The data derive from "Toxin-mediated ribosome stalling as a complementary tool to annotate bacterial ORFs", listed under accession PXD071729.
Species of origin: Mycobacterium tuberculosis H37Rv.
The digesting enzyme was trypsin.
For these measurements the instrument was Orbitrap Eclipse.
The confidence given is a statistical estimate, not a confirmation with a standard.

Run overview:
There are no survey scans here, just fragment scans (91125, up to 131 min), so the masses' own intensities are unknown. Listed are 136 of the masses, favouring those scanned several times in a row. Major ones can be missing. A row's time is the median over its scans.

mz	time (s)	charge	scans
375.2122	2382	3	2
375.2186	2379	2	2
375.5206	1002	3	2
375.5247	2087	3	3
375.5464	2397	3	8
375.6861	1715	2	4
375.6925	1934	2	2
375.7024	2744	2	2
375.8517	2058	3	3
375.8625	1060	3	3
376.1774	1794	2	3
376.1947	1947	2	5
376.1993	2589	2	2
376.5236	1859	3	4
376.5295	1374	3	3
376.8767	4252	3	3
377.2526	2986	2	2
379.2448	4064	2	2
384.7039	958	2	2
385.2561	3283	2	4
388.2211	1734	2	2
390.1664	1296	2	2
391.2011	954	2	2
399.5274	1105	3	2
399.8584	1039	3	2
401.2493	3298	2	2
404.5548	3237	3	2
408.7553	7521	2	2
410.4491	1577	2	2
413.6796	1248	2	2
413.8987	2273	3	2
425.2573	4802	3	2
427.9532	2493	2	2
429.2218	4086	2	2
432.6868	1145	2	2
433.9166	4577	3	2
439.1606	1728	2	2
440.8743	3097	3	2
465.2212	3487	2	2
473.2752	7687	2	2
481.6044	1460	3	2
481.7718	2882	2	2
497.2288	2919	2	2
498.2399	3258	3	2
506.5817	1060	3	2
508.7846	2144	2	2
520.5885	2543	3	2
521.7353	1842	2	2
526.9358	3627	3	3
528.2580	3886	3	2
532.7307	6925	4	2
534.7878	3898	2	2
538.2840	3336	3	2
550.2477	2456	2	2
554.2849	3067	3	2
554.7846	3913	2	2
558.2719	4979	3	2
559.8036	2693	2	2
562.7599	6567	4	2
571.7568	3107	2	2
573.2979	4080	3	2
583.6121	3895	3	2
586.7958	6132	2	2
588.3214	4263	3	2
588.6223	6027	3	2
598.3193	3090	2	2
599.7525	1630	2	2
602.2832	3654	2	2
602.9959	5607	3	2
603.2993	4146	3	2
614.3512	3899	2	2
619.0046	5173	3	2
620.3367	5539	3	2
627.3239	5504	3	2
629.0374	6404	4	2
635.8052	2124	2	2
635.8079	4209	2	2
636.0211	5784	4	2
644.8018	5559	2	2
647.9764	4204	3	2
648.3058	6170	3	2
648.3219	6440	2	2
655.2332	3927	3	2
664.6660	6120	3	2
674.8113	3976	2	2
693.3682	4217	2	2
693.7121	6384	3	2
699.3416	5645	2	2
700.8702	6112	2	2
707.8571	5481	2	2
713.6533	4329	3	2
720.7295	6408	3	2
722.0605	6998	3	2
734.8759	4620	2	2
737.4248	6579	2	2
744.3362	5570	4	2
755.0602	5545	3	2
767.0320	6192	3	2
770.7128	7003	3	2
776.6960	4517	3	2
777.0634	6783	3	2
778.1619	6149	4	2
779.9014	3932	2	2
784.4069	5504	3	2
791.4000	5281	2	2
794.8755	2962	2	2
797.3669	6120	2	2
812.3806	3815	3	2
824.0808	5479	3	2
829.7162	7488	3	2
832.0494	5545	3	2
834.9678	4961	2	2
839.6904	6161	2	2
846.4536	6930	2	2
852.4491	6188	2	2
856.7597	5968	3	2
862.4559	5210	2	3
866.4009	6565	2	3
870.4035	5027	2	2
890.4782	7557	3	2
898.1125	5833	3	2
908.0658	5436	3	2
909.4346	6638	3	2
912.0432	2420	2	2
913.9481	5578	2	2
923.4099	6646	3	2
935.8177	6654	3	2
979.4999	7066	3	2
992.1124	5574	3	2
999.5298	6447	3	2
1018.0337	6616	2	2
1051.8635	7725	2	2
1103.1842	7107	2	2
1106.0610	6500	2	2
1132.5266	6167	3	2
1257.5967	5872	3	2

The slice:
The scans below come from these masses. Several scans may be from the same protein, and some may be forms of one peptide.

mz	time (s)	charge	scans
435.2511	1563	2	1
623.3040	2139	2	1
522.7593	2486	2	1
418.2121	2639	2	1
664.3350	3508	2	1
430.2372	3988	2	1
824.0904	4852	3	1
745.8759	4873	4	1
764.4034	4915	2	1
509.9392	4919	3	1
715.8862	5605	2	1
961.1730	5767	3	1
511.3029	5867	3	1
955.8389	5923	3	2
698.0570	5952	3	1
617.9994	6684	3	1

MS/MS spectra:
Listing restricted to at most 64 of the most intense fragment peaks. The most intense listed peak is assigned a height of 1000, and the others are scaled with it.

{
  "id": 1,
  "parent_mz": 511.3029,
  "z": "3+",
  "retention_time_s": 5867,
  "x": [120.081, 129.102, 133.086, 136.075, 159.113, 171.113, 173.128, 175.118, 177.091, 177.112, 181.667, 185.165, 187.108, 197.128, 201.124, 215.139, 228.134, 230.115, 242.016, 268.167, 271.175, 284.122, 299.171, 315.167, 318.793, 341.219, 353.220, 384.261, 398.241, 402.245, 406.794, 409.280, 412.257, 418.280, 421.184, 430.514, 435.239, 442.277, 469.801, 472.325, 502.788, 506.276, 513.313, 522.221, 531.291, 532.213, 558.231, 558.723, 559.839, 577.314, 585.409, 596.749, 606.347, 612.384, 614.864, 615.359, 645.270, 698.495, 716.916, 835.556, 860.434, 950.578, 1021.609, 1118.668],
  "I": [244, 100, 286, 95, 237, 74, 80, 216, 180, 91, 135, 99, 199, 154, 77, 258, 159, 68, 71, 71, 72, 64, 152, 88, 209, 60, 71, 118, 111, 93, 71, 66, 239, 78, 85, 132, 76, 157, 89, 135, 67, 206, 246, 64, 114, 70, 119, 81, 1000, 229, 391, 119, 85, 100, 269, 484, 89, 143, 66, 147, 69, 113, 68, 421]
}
Likeliest peptide: VSVQPADHILAILR
Certainty: 99%
Next best: none
Protein: 3-phosphoshikimate 1-carboxyvinyltransferase (aroA, P9WPY5)
Interpreted peaks: {"559.839": "y10++", "615.359": "y11-NH3++", "1118.668": "y10", "585.409": "y5", "614.864": "y11-H2O++", "159.113": "a2", "175.118": "y1", "187.108": "b2", "228.134": "internal VQ", "835.556": "y7", "698.495": "y6", "472.325": "y4", "384.261": "y3-NH3", "950.578": "y8", "315.167": "internal SVQ", "421.184": "internal PADH", "418.280": "y7++", "271.175": "y2-NH3", "268.167": "b3-H2O", "1021.609": "y9", "716.916": "y13++", "284.122": "internal PAD"}

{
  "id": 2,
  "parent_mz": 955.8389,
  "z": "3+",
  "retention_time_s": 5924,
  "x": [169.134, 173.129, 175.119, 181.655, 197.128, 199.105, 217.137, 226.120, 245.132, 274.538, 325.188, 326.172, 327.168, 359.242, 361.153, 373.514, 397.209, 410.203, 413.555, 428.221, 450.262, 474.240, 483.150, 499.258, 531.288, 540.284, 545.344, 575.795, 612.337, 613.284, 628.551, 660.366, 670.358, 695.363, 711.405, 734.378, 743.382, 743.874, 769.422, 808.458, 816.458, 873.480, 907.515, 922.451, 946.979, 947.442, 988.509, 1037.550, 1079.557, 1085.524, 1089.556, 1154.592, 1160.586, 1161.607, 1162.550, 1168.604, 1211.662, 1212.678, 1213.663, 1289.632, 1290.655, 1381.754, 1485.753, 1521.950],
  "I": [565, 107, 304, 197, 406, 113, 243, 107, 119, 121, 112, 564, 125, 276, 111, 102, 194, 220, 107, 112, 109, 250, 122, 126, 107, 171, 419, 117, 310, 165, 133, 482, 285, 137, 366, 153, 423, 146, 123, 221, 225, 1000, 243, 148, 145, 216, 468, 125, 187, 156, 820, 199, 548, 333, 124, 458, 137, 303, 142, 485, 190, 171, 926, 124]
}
Likeliest peptide: IMTGAPVPTGATAIVPVEATDGGVDSVAIR
Certainty: 99%
Next best: none
Protein: Molybdopterin molybdenumtransferase 2 (moaE2, P9WJQ5)
Interpreted peaks: {"873.480": "y9", "1485.753": "y15", "1089.556": "y11", "169.134": "internal PV-CO", "326.172": "internal PVE", "1160.586": "y12", "1289.632": "y13", "660.366": "y6", "988.509": "y10", "1168.604": "b13", "743.382": "y15++", "545.344": "y5", "197.128": "internal PV", "175.119": "y1", "670.358": "b7", "359.242": "y3", "474.240": "b5", "217.137": "a2", "816.458": "y8", "397.209": "internal PVEA", "1079.557": "b12-H2O", "613.284": "internal PVEATD", "734.378": "y15-H2O++", "327.168": "internal TGAP", "245.132": "b2", "325.188": "internal GAPV", "361.153": "internal MTGA", "226.120": "internal GAP"}

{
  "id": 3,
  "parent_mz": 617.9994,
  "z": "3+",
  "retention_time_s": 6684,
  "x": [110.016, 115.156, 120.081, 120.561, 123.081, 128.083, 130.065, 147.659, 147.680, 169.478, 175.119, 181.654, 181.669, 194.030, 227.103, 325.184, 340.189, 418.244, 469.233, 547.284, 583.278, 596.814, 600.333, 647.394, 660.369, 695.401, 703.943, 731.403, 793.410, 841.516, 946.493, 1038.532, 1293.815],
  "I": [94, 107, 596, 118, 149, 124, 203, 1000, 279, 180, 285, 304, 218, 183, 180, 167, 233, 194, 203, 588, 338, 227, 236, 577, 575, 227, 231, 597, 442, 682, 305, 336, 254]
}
Likeliest peptide: NPELEPLLSQAIEAATR
Certainty: 99%
Next best: none
Protein: Possible secreted protein (Rv0394c, P95202)
Interpreted peaks: {"731.403": "y7", "547.284": "y5", "660.369": "y6", "793.410": "b7", "583.278": "b5", "946.493": "y9", "175.119": "y1", "340.189": "internal PEL", "469.233": "internal PELE", "418.244": "y4"}

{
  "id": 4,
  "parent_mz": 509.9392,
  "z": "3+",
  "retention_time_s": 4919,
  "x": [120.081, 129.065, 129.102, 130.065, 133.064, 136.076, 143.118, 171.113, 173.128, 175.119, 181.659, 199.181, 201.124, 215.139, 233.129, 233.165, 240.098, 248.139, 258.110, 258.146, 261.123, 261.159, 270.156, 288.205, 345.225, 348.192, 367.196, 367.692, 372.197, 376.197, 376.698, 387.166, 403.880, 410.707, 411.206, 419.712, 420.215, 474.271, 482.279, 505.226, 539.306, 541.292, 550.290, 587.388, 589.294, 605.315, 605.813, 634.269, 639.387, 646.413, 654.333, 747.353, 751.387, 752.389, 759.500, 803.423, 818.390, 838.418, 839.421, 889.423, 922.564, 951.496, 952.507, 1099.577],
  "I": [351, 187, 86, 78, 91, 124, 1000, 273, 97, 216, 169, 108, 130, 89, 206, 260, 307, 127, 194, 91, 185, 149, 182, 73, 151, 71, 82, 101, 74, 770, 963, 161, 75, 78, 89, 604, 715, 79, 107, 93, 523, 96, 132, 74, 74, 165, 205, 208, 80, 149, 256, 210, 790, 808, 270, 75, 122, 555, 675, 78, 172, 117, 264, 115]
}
Likeliest peptide: LLAQAAAAALEDDQK
Certainty: 90%
Next best: none
Protein: Possible secreted protein (Rv0394c, P95202)
Interpreted peaks: {"747.353": "y6", "634.269": "y5", "818.390": "y7", "199.181": "a2", "505.226": "y4", "258.146": "y2-NH3", "129.102": "y1-H2O", "639.387": "b7", "889.423": "y8"}
Probable co-eluting peptide: GLEQFLSPDGHAVR [z=3] - b2 171.113, y1 175.119, y3 345.225, y5 539.306, y6 654.333, y7 751.387, y8 838.418, y9 951.496

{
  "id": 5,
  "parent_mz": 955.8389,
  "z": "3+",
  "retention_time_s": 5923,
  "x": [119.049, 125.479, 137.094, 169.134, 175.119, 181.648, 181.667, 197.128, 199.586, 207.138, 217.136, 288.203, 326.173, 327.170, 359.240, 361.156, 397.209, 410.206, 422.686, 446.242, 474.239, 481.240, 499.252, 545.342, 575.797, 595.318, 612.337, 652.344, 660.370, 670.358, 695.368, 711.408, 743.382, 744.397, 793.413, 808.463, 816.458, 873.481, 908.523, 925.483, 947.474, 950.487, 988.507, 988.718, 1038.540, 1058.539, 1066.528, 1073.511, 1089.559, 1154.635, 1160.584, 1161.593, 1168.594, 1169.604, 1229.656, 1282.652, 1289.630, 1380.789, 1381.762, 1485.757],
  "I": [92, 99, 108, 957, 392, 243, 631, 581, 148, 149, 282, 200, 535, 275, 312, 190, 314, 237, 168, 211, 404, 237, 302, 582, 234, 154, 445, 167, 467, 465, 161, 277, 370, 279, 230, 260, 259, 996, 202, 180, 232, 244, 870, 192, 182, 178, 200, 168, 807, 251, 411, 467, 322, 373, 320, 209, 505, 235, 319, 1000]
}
The same precursor as scan 2 and at about the same time. Shared peaks include scan 2's y8, y9, y10, y11, y12, y13, y15 and y15++.
Likeliest peptide: IMTGAPVPTGATAIVPVEATDGGVDSVAIR
Certainty: 99%
Next best: none
Protein: Molybdopterin molybdenumtransferase 2 (moaE2, P9WJQ5)
Interpreted peaks: {"1485.757": "y15", "873.481": "y9", "169.134": "internal PV-CO", "988.507": "y10", "1089.559": "y11", "545.342": "y5", "197.128": "internal PV", "326.173": "internal PVE", "1289.630": "y13", "660.370": "y6", "1161.593": "y12 isotope", "670.358": "b7", "1160.584": "y12", "474.239": "b5", "175.119": "y1", "1169.604": "b13 isotope", "743.382": "y15++", "1168.594": "b13", "397.209": "internal PVEA", "359.240": "y3", "499.252": "internal PTGATA", "217.136": "a2", "816.458": "y8", "446.242": "a5", "288.203": "y2", "361.156": "internal MTGA", "925.483": "b10", "652.344": "b7-H2O"}

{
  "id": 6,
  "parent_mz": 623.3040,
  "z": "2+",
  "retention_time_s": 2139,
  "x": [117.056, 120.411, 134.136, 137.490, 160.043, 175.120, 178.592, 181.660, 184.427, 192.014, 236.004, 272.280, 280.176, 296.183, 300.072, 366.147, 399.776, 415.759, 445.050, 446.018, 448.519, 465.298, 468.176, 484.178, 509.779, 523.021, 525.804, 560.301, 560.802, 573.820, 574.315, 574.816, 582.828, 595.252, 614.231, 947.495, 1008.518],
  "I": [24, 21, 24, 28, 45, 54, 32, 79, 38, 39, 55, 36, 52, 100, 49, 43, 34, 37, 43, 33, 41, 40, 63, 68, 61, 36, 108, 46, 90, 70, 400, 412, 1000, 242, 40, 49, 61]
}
Likeliest peptide: no confident match

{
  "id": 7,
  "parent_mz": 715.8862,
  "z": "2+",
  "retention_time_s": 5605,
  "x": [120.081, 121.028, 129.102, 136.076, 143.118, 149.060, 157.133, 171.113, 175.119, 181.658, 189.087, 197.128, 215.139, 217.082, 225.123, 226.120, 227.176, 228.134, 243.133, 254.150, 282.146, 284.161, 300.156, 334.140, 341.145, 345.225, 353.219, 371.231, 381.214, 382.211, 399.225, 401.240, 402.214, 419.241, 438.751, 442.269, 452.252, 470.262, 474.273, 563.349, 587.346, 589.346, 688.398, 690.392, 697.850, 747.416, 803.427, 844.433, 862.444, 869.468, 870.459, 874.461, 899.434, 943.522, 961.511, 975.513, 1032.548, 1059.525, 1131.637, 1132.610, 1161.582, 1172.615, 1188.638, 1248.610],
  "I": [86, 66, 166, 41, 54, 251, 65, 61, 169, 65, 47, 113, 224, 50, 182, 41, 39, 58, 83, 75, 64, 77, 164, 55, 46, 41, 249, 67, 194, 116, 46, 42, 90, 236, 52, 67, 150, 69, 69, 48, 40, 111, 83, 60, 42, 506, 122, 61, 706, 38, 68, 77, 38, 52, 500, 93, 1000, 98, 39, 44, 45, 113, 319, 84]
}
Likeliest peptide: ELGVAVDGTGLPFR
Certainty: 99%
Next best: none
Protein: 3-phosphoshikimate 1-carboxyvinyltransferase (aroA, P9WPY5)
Interpreted peaks: {"1032.548": "y10", "862.444": "y8", "747.416": "y7", "961.511": "y9", "1188.638": "y12", "419.241": "y3", "215.139": "a2", "381.214": "b4-H2O", "225.123": "b2-H2O", "175.119": "y1", "300.156": "b3", "452.252": "b5-H2O", "589.346": "y5", "402.214": "y3-NH3", "120.081": "immonium F", "243.133": "b2", "470.262": "b5", "442.269": "a5", "371.231": "a4", "282.146": "b3-H2O", "844.433": "y8-H2O", "171.113": "internal LG", "690.392": "y6", "228.134": "internal GVA", "143.118": "internal LG-CO", "399.225": "b4"}

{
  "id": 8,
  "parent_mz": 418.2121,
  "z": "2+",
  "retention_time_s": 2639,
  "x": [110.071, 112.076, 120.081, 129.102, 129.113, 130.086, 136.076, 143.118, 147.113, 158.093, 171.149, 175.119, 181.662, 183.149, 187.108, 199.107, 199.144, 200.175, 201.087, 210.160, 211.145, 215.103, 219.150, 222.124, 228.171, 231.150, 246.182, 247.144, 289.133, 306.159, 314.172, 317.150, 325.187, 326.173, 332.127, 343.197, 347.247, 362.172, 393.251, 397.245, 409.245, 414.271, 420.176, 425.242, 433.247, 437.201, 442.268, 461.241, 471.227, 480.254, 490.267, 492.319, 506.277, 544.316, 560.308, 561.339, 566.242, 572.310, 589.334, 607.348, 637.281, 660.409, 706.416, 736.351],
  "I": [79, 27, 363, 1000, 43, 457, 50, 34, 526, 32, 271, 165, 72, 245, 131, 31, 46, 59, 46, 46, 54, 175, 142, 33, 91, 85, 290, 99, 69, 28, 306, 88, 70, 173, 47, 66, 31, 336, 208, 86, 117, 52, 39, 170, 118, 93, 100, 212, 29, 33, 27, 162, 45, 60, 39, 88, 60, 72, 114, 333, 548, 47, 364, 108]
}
Likeliest peptide: VVAEMMR
Certainty: 99%
Next best: none
Protein: Molybdopterin molybdenumtransferase 2 (moaE2, P9WJQ5)
Interpreted peaks: {"637.281": "y5", "171.149": "a2", "175.119": "y1", "736.351": "y6", "437.201": "y3", "289.133": "y2-NH3", "566.242": "y4", "199.144": "b2", "129.113": "immonium R", "420.176": "y3-NH3", "158.093": "y1-NH3", "306.159": "y2"}
Probable co-eluting peptide: KVDVFVK [z=2] - y1 147.113, b2 228.171, y2 246.182, b3 343.197, y3 393.251, b4 442.268, y4 492.319, b5 589.334, y5 607.348, y6 706.416

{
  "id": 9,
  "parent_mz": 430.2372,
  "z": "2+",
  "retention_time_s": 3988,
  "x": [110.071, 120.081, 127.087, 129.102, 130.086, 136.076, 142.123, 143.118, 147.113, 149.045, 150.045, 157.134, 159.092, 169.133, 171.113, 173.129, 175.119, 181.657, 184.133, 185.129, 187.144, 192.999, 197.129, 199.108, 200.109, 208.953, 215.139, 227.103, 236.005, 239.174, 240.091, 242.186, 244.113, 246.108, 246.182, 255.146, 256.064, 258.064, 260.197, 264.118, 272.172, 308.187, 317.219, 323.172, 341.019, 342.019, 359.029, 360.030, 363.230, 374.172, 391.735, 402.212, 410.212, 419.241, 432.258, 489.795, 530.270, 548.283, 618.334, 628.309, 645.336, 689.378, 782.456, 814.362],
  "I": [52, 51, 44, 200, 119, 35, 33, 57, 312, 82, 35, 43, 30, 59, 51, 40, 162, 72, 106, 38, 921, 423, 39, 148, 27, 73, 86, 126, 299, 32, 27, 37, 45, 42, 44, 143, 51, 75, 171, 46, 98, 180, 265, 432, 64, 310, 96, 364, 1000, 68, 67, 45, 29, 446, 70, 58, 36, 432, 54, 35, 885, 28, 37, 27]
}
Likeliest peptide: TLPEFPR
Certainty: 99%
Next best: none
Protein: 3-phosphoshikimate 1-carboxyvinyltransferase (aroA, P9WPY5)
Interpreted peaks: {"187.144": "a2", "645.336": "y5", "419.241": "y3", "548.283": "y4", "323.172": "y5++", "175.119": "y1", "255.146": "y2-NH3", "272.172": "y2", "215.139": "b2", "374.172": "internal PEF", "120.081": "immonium F", "402.212": "y3-NH3", "197.129": "b2-H2O", "530.270": "y4-H2O", "628.309": "y5-NH3"}

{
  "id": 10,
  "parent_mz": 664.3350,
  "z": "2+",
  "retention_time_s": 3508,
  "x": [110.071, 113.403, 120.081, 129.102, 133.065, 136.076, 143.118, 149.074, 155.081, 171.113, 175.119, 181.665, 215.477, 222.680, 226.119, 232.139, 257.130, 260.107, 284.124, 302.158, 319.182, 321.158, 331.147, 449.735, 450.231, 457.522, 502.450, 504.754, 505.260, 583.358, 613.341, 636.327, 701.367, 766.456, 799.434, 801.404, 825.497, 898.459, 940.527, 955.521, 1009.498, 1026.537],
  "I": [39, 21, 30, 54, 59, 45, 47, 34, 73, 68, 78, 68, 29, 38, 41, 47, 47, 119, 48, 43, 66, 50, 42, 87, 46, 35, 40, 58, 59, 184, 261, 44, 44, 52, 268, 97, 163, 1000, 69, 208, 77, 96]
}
Likeliest peptide: VAMQPGMPQGVGR
Certainty: 99%
Next best: none
Protein: Molybdopterin molybdenumtransferase 2 (moaE2, P9WJQ5)
Interpreted peaks: {"898.459": "y9", "613.341": "y6", "260.107": "internal MQ", "801.404": "y8", "449.735": "y9++", "175.119": "y1", "1009.498": "y10-NH3", "155.081": "internal PG", "171.113": "b2", "143.118": "a2", "232.139": "y2", "226.119": "internal QP"}

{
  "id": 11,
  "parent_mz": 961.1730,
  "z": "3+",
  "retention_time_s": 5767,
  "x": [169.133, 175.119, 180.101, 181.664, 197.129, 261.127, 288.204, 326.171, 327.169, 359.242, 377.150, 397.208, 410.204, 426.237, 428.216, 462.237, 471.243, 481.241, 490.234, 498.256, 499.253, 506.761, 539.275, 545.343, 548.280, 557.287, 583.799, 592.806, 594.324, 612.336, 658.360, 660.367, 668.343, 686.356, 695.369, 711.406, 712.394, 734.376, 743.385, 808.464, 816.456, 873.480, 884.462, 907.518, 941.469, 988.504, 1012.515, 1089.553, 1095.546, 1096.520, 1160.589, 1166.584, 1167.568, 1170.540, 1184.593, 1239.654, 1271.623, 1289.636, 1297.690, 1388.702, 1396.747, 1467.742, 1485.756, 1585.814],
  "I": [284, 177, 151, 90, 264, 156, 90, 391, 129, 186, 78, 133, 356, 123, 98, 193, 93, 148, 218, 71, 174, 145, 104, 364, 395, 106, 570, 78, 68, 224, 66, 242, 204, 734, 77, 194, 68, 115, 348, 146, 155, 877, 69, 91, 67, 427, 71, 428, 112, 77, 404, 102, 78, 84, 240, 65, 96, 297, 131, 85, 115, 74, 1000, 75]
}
Compared with scan 2, the neutral mass is about 16.00 Da heavier. The peaks in common include scan 2's y8, y9, y10, y11, y12, y13, y15 and y15++. Moved by the same mass: that scan's b2 to 261.127, b5 to 490.234, b7 to 686.356, b13 to 1184.593.
Likeliest peptide: IM(ox)TGAPVPTGATAIVPVEATDGGVDSVAIR
Certainty: 99%
Next best: none
Protein: Molybdopterin molybdenumtransferase 2 (moaE2, P9WJQ5)
Interpreted peaks: {"1485.756": "y15", "873.480": "y9", "686.356": "b7", "1089.553": "y11", "988.504": "y10", "1160.589": "y12", "326.171": "internal PVE", "545.343": "y5", "743.385": "y15++", "1289.636": "y13", "197.129": "b2-CH4SO", "660.367": "y6", "1184.593": "b13", "490.234": "b5", "668.343": "b7-H2O", "462.237": "a5", "359.242": "y3", "175.119": "y1", "499.253": "internal PTGATA", "261.127": "b2", "816.456": "y8", "397.208": "internal PVEA", "1297.690": "b14", "327.169": "internal TGAP", "426.237": "b5-CH4SO", "734.376": "y15-H2O++", "1396.747": "b15", "1095.546": "b12-H2O", "1166.584": "b13-H2O", "428.216": "internal PTGAT", "1271.623": "y13-H2O", "288.204": "y2", "1388.702": "y14", "377.150": "internal M(ox)TGA", "1467.742": "y15-H2O", "498.256": "internal PVEAT", "1012.515": "b11", "884.462": "b9", "941.469": "b10", "658.360": "a7"}

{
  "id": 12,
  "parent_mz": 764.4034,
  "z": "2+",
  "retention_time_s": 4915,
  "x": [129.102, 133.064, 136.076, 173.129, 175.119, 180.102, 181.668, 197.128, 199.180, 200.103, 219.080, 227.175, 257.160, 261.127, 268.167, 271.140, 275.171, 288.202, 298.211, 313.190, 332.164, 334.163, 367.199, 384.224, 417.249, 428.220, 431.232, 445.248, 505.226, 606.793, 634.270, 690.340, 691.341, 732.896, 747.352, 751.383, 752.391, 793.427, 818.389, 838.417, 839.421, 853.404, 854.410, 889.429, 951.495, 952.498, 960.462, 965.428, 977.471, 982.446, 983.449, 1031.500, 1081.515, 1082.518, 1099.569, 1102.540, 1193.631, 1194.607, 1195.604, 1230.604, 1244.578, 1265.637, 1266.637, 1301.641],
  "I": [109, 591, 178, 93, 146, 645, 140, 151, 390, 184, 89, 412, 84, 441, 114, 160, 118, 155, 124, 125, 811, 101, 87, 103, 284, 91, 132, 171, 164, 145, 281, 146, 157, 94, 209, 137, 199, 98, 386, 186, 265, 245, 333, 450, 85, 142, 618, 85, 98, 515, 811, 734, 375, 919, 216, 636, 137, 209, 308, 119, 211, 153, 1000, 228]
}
Same neutral mass as scan 4, in a different charge state and at about the same time. Recurring here: scan 4's y4, y5, y6, y7 and y8.
Likeliest peptide: LLAQAAAAALEDDQK
Certainty: 99%
Next best: none
Protein: Possible secreted protein (Rv0394c, P95202)
Interpreted peaks: {"1031.500": "y10", "1102.540": "y11", "960.462": "y9", "889.429": "y8", "227.175": "b2", "199.180": "a2", "818.389": "y7", "634.270": "y5", "1301.641": "y13", "747.352": "y6", "505.226": "y4", "271.140": "internal AQA", "606.793": "y12-H2O++", "298.211": "b3", "1230.604": "y12", "275.171": "y2", "129.102": "y1-H2O", "384.224": "internal LAQA", "257.160": "y2-H2O"}
Probable co-eluting peptide: LM(ox)ALVEYSADEIR [z=2] - y1 175.119, b2 261.127, y2 288.202, b3 332.164, b4 445.248, y6 690.340, y7 853.404, y8 982.446, y9 1081.515, y10 1194.607, y11 1265.637

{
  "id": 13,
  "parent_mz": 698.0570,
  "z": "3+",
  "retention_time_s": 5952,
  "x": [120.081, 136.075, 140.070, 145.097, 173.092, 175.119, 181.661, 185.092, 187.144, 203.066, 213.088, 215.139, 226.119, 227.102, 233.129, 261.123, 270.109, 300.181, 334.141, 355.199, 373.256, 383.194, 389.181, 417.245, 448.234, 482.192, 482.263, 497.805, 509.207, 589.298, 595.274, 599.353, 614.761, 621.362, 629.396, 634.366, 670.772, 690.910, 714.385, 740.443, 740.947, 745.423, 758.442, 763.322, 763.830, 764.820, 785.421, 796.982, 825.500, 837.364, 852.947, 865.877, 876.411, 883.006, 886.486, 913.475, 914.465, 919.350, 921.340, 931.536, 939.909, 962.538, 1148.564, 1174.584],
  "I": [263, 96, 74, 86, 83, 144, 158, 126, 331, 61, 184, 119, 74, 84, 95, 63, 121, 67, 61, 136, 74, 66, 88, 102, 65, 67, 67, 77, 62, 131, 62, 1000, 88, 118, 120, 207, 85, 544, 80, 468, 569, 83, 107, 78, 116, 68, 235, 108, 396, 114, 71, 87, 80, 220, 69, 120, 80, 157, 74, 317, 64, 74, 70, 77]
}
Likeliest peptide: ETPDGLVITATPLRPGIWR
Certainty: 99%
Next best: none
Protein: 3-phosphoshikimate 1-carboxyvinyltransferase (aroA, P9WPY5)
Interpreted peaks: {"740.947": "y13++ isotope", "690.910": "y12++", "740.443": "y13++", "825.500": "y15++", "931.536": "y17++", "883.006": "y16++", "634.366": "y11++", "213.088": "b2-H2O", "175.119": "y1", "270.109": "internal PDG", "621.362": "y17+++", "796.982": "y14++", "497.805": "y8++", "482.263": "internal PDGLV", "482.192": "b5-H2O", "383.194": "internal PDGL", "595.274": "b6-H2O"}

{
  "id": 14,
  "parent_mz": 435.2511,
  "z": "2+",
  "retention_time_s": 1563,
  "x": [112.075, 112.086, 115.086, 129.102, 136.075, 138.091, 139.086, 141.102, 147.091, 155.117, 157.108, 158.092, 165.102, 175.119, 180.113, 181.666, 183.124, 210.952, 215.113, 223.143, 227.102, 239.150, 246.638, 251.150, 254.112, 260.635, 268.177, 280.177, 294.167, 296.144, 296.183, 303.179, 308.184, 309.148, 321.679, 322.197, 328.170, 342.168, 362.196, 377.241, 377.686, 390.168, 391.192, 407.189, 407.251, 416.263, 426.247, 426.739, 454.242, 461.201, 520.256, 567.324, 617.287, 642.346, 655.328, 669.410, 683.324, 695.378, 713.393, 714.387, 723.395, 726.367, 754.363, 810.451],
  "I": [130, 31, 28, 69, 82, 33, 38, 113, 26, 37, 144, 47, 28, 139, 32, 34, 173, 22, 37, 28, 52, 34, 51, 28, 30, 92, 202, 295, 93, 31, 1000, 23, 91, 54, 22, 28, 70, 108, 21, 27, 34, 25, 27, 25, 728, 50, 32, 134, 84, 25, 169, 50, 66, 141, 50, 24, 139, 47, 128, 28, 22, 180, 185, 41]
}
Likeliest peptide: RAPELAGR
Certainty: 99%
Next best: none
Protein: Possible muconolactone isomerase (Rv0316, O07243)
Interpreted peaks: {"157.108": "y1-H2O", "642.346": "y6", "175.119": "y1", "426.739": "parent-NH3++", "713.393": "y7", "454.242": "b4", "567.324": "b5", "416.263": "y4", "695.378": "b7", "158.092": "y1-NH3", "215.113": "y2-NH3", "426.247": "parent-H2O++", "112.086": "immonium R-NH3", "303.179": "y3", "321.679": "y6++"}

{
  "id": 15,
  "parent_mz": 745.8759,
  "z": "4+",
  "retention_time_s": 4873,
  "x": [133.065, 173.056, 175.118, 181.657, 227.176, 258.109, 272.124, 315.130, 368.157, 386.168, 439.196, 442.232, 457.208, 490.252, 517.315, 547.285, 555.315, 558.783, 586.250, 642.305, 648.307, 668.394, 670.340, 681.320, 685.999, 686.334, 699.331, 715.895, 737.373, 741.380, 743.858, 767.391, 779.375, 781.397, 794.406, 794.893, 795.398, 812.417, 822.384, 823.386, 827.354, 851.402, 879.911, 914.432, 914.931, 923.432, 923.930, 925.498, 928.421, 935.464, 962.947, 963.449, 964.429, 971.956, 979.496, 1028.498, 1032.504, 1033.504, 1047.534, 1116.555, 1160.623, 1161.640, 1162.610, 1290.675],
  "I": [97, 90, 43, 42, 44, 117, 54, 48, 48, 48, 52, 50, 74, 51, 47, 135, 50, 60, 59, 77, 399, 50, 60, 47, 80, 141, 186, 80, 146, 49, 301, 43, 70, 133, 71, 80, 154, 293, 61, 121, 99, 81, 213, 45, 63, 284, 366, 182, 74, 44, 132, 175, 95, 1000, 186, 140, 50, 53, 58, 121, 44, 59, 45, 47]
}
Likeliest peptide: AADAGAELLILPSGGSAPTGDHPTPHPSTSR
Certainty: 99%
Next best: none
Protein: Possible secreted protein (Rv0394c, P95202)
Interpreted peaks: {"971.956": "y20++", "648.307": "y20+++", "923.930": "y19++ isotope", "743.858": "y14++", "812.417": "b9", "923.432": "y19++", "879.911": "y18++", "979.496": "y9", "699.331": "b8", "925.498": "b10", "963.449": "y20-NH3++", "686.334": "y21+++ isotope", "1028.498": "y21++", "547.285": "y5", "781.397": "y7", "962.947": "y20-H2O++", "1116.555": "y10", "258.109": "b3", "173.056": "internal GD", "851.402": "y17++", "685.999": "y21+++", "457.208": "b6", "794.406": "b9-H2O", "779.375": "y15++", "914.931": "y19-H2O++ isotope", "558.783": "y10++", "586.250": "b7", "439.196": "b6-H2O", "490.252": "y9++", "741.380": "parent-H2O++++", "315.130": "internal ADAG", "368.157": "b5-H2O", "386.168": "b5", "681.320": "b8-H2O", "914.432": "y19-H2O++", "227.176": "internal LL", "175.118": "y1"}

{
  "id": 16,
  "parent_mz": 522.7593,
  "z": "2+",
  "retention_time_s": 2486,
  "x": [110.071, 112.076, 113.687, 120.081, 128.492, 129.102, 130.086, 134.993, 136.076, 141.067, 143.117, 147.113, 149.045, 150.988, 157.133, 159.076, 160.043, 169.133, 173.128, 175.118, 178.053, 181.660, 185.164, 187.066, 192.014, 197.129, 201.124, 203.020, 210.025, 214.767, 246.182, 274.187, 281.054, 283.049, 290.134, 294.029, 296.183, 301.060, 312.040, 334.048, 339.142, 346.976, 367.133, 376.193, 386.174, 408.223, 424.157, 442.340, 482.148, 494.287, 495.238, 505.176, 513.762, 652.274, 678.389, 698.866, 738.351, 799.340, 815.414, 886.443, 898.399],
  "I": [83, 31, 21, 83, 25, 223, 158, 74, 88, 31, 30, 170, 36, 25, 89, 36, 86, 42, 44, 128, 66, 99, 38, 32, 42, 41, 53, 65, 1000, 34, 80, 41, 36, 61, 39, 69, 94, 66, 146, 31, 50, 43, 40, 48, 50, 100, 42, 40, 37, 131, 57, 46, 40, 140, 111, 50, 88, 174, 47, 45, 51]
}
Likeliest peptide: GGDHGVEFVK
Certainty: 99%
Next best: none
Protein: Molybdopterin molybdenumtransferase 2 (moaE2, P9WJQ5)
Interpreted peaks: {"129.102": "y1-H2O", "799.340": "b8", "147.113": "y1", "130.086": "y1-NH3", "652.274": "b7", "678.389": "y6", "408.223": "y7++", "110.071": "immonium H", "120.081": "immonium F", "246.182": "y2", "898.399": "b9", "339.142": "a4", "424.157": "b5", "367.133": "b4", "513.762": "parent-H2O++"}

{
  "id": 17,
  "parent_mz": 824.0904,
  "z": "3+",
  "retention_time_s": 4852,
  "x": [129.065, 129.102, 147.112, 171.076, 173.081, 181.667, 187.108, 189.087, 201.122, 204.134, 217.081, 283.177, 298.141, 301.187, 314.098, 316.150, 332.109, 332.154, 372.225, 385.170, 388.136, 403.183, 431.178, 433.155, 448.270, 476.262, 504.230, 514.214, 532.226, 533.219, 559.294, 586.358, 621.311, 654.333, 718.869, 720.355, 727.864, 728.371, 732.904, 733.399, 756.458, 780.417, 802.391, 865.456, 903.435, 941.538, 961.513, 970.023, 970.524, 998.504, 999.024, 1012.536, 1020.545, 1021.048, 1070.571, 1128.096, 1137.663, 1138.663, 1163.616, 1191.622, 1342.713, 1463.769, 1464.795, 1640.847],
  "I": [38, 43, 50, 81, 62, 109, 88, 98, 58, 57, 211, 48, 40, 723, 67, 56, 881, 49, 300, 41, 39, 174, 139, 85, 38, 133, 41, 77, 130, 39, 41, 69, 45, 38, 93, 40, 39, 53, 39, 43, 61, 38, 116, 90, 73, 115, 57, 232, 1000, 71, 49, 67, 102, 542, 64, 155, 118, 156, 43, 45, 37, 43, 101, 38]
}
Likeliest peptide: TDDVTPLGAHPNDPVGQGITIAPGK
Certainty: 99%
Next best: none
Protein: Possible muconolactone isomerase (Rv0316, O07243)
Interpreted peaks: {"332.109": "b3", "301.187": "y3", "372.225": "y4", "970.023": "y20++", "217.081": "b2", "403.183": "a4", "1138.663": "y12 isotope", "431.178": "b4", "476.262": "internal PLGAH", "532.226": "b5", "1137.663": "y12", "941.538": "y10", "1020.545": "y21++", "189.087": "a2", "187.108": "y2-NH3", "514.214": "b5-H2O", "586.358": "y6", "314.098": "b3-H2O", "756.458": "y8", "201.122": "internal VT", "204.134": "y2", "961.513": "y20-NH3++", "316.150": "internal DVT", "147.112": "y1", "283.177": "y3-H2O", "129.102": "y1-H2O", "504.230": "a5", "298.141": "internal DVT-H2O", "129.065": "internal GA"}

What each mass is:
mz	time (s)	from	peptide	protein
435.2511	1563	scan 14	RAPELAGR	Possible muconolactone isomerase (O07243)
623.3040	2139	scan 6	unknown	-
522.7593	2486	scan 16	GGDHGVEFVK	moaE2
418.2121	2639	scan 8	VVAEMMR	moaE2
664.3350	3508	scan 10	VAMQPGMPQGVGR	moaE2
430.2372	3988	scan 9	TLPEFPR	aroA
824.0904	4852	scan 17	TDDVTPLGAHPNDPVGQGITIAPGK	Possible muconolactone isomerase (O07243)
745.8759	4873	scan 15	AADAGAELLILPSGGSAPTGDHPTPHPSTSR	Possible secreted protein (P95202)
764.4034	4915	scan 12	LLAQAAAAALEDDQK	Possible secreted protein (P95202)
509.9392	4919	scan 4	LLAQAAAAALEDDQK	Possible secreted protein (P95202)
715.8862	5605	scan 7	ELGVAVDGTGLPFR	aroA
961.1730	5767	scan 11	IM(ox)TGAPVPTGATAIVPVEATDGGVDSVAIR	moaE2
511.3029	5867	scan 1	VSVQPADHILAILR	aroA
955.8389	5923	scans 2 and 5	IMTGAPVPTGATAIVPVEATDGGVDSVAIR	moaE2
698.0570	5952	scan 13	ETPDGLVITATPLRPGIWR	aroA
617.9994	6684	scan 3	NPELEPLLSQAIEAATR	Possible secreted protein (P95202)

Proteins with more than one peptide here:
- Scans 1, 7, 9 and 13: 4 peptides of 3-phosphoshikimate 1-carboxyvinyltransferase (aroA, P9WPY5). These scans cover residues 135-148, 265-278, 361-379 and 411-417 of its 450 residues.
- Scans 2, 5, 8, 10, 11 and 16: 4 peptides of Molybdopterin molybdenumtransferase 2 (moaE2, P9WJQ5). These scans cover residues 10-16, 96-125 and 270-292 of its 405 residues.
- Scans 3, 4, 12 and 15: 3 peptides of Possible secreted protein (Rv0394c, P95202). These scans cover residues 65-81, 90-104 and 209-239 of its 239 residues.
- Scans 14 and 17: 2 peptides of Possible muconolactone isomerase (Rv0316, O07243). These scans cover residues 81-105 and 136-143 of its 204 residues.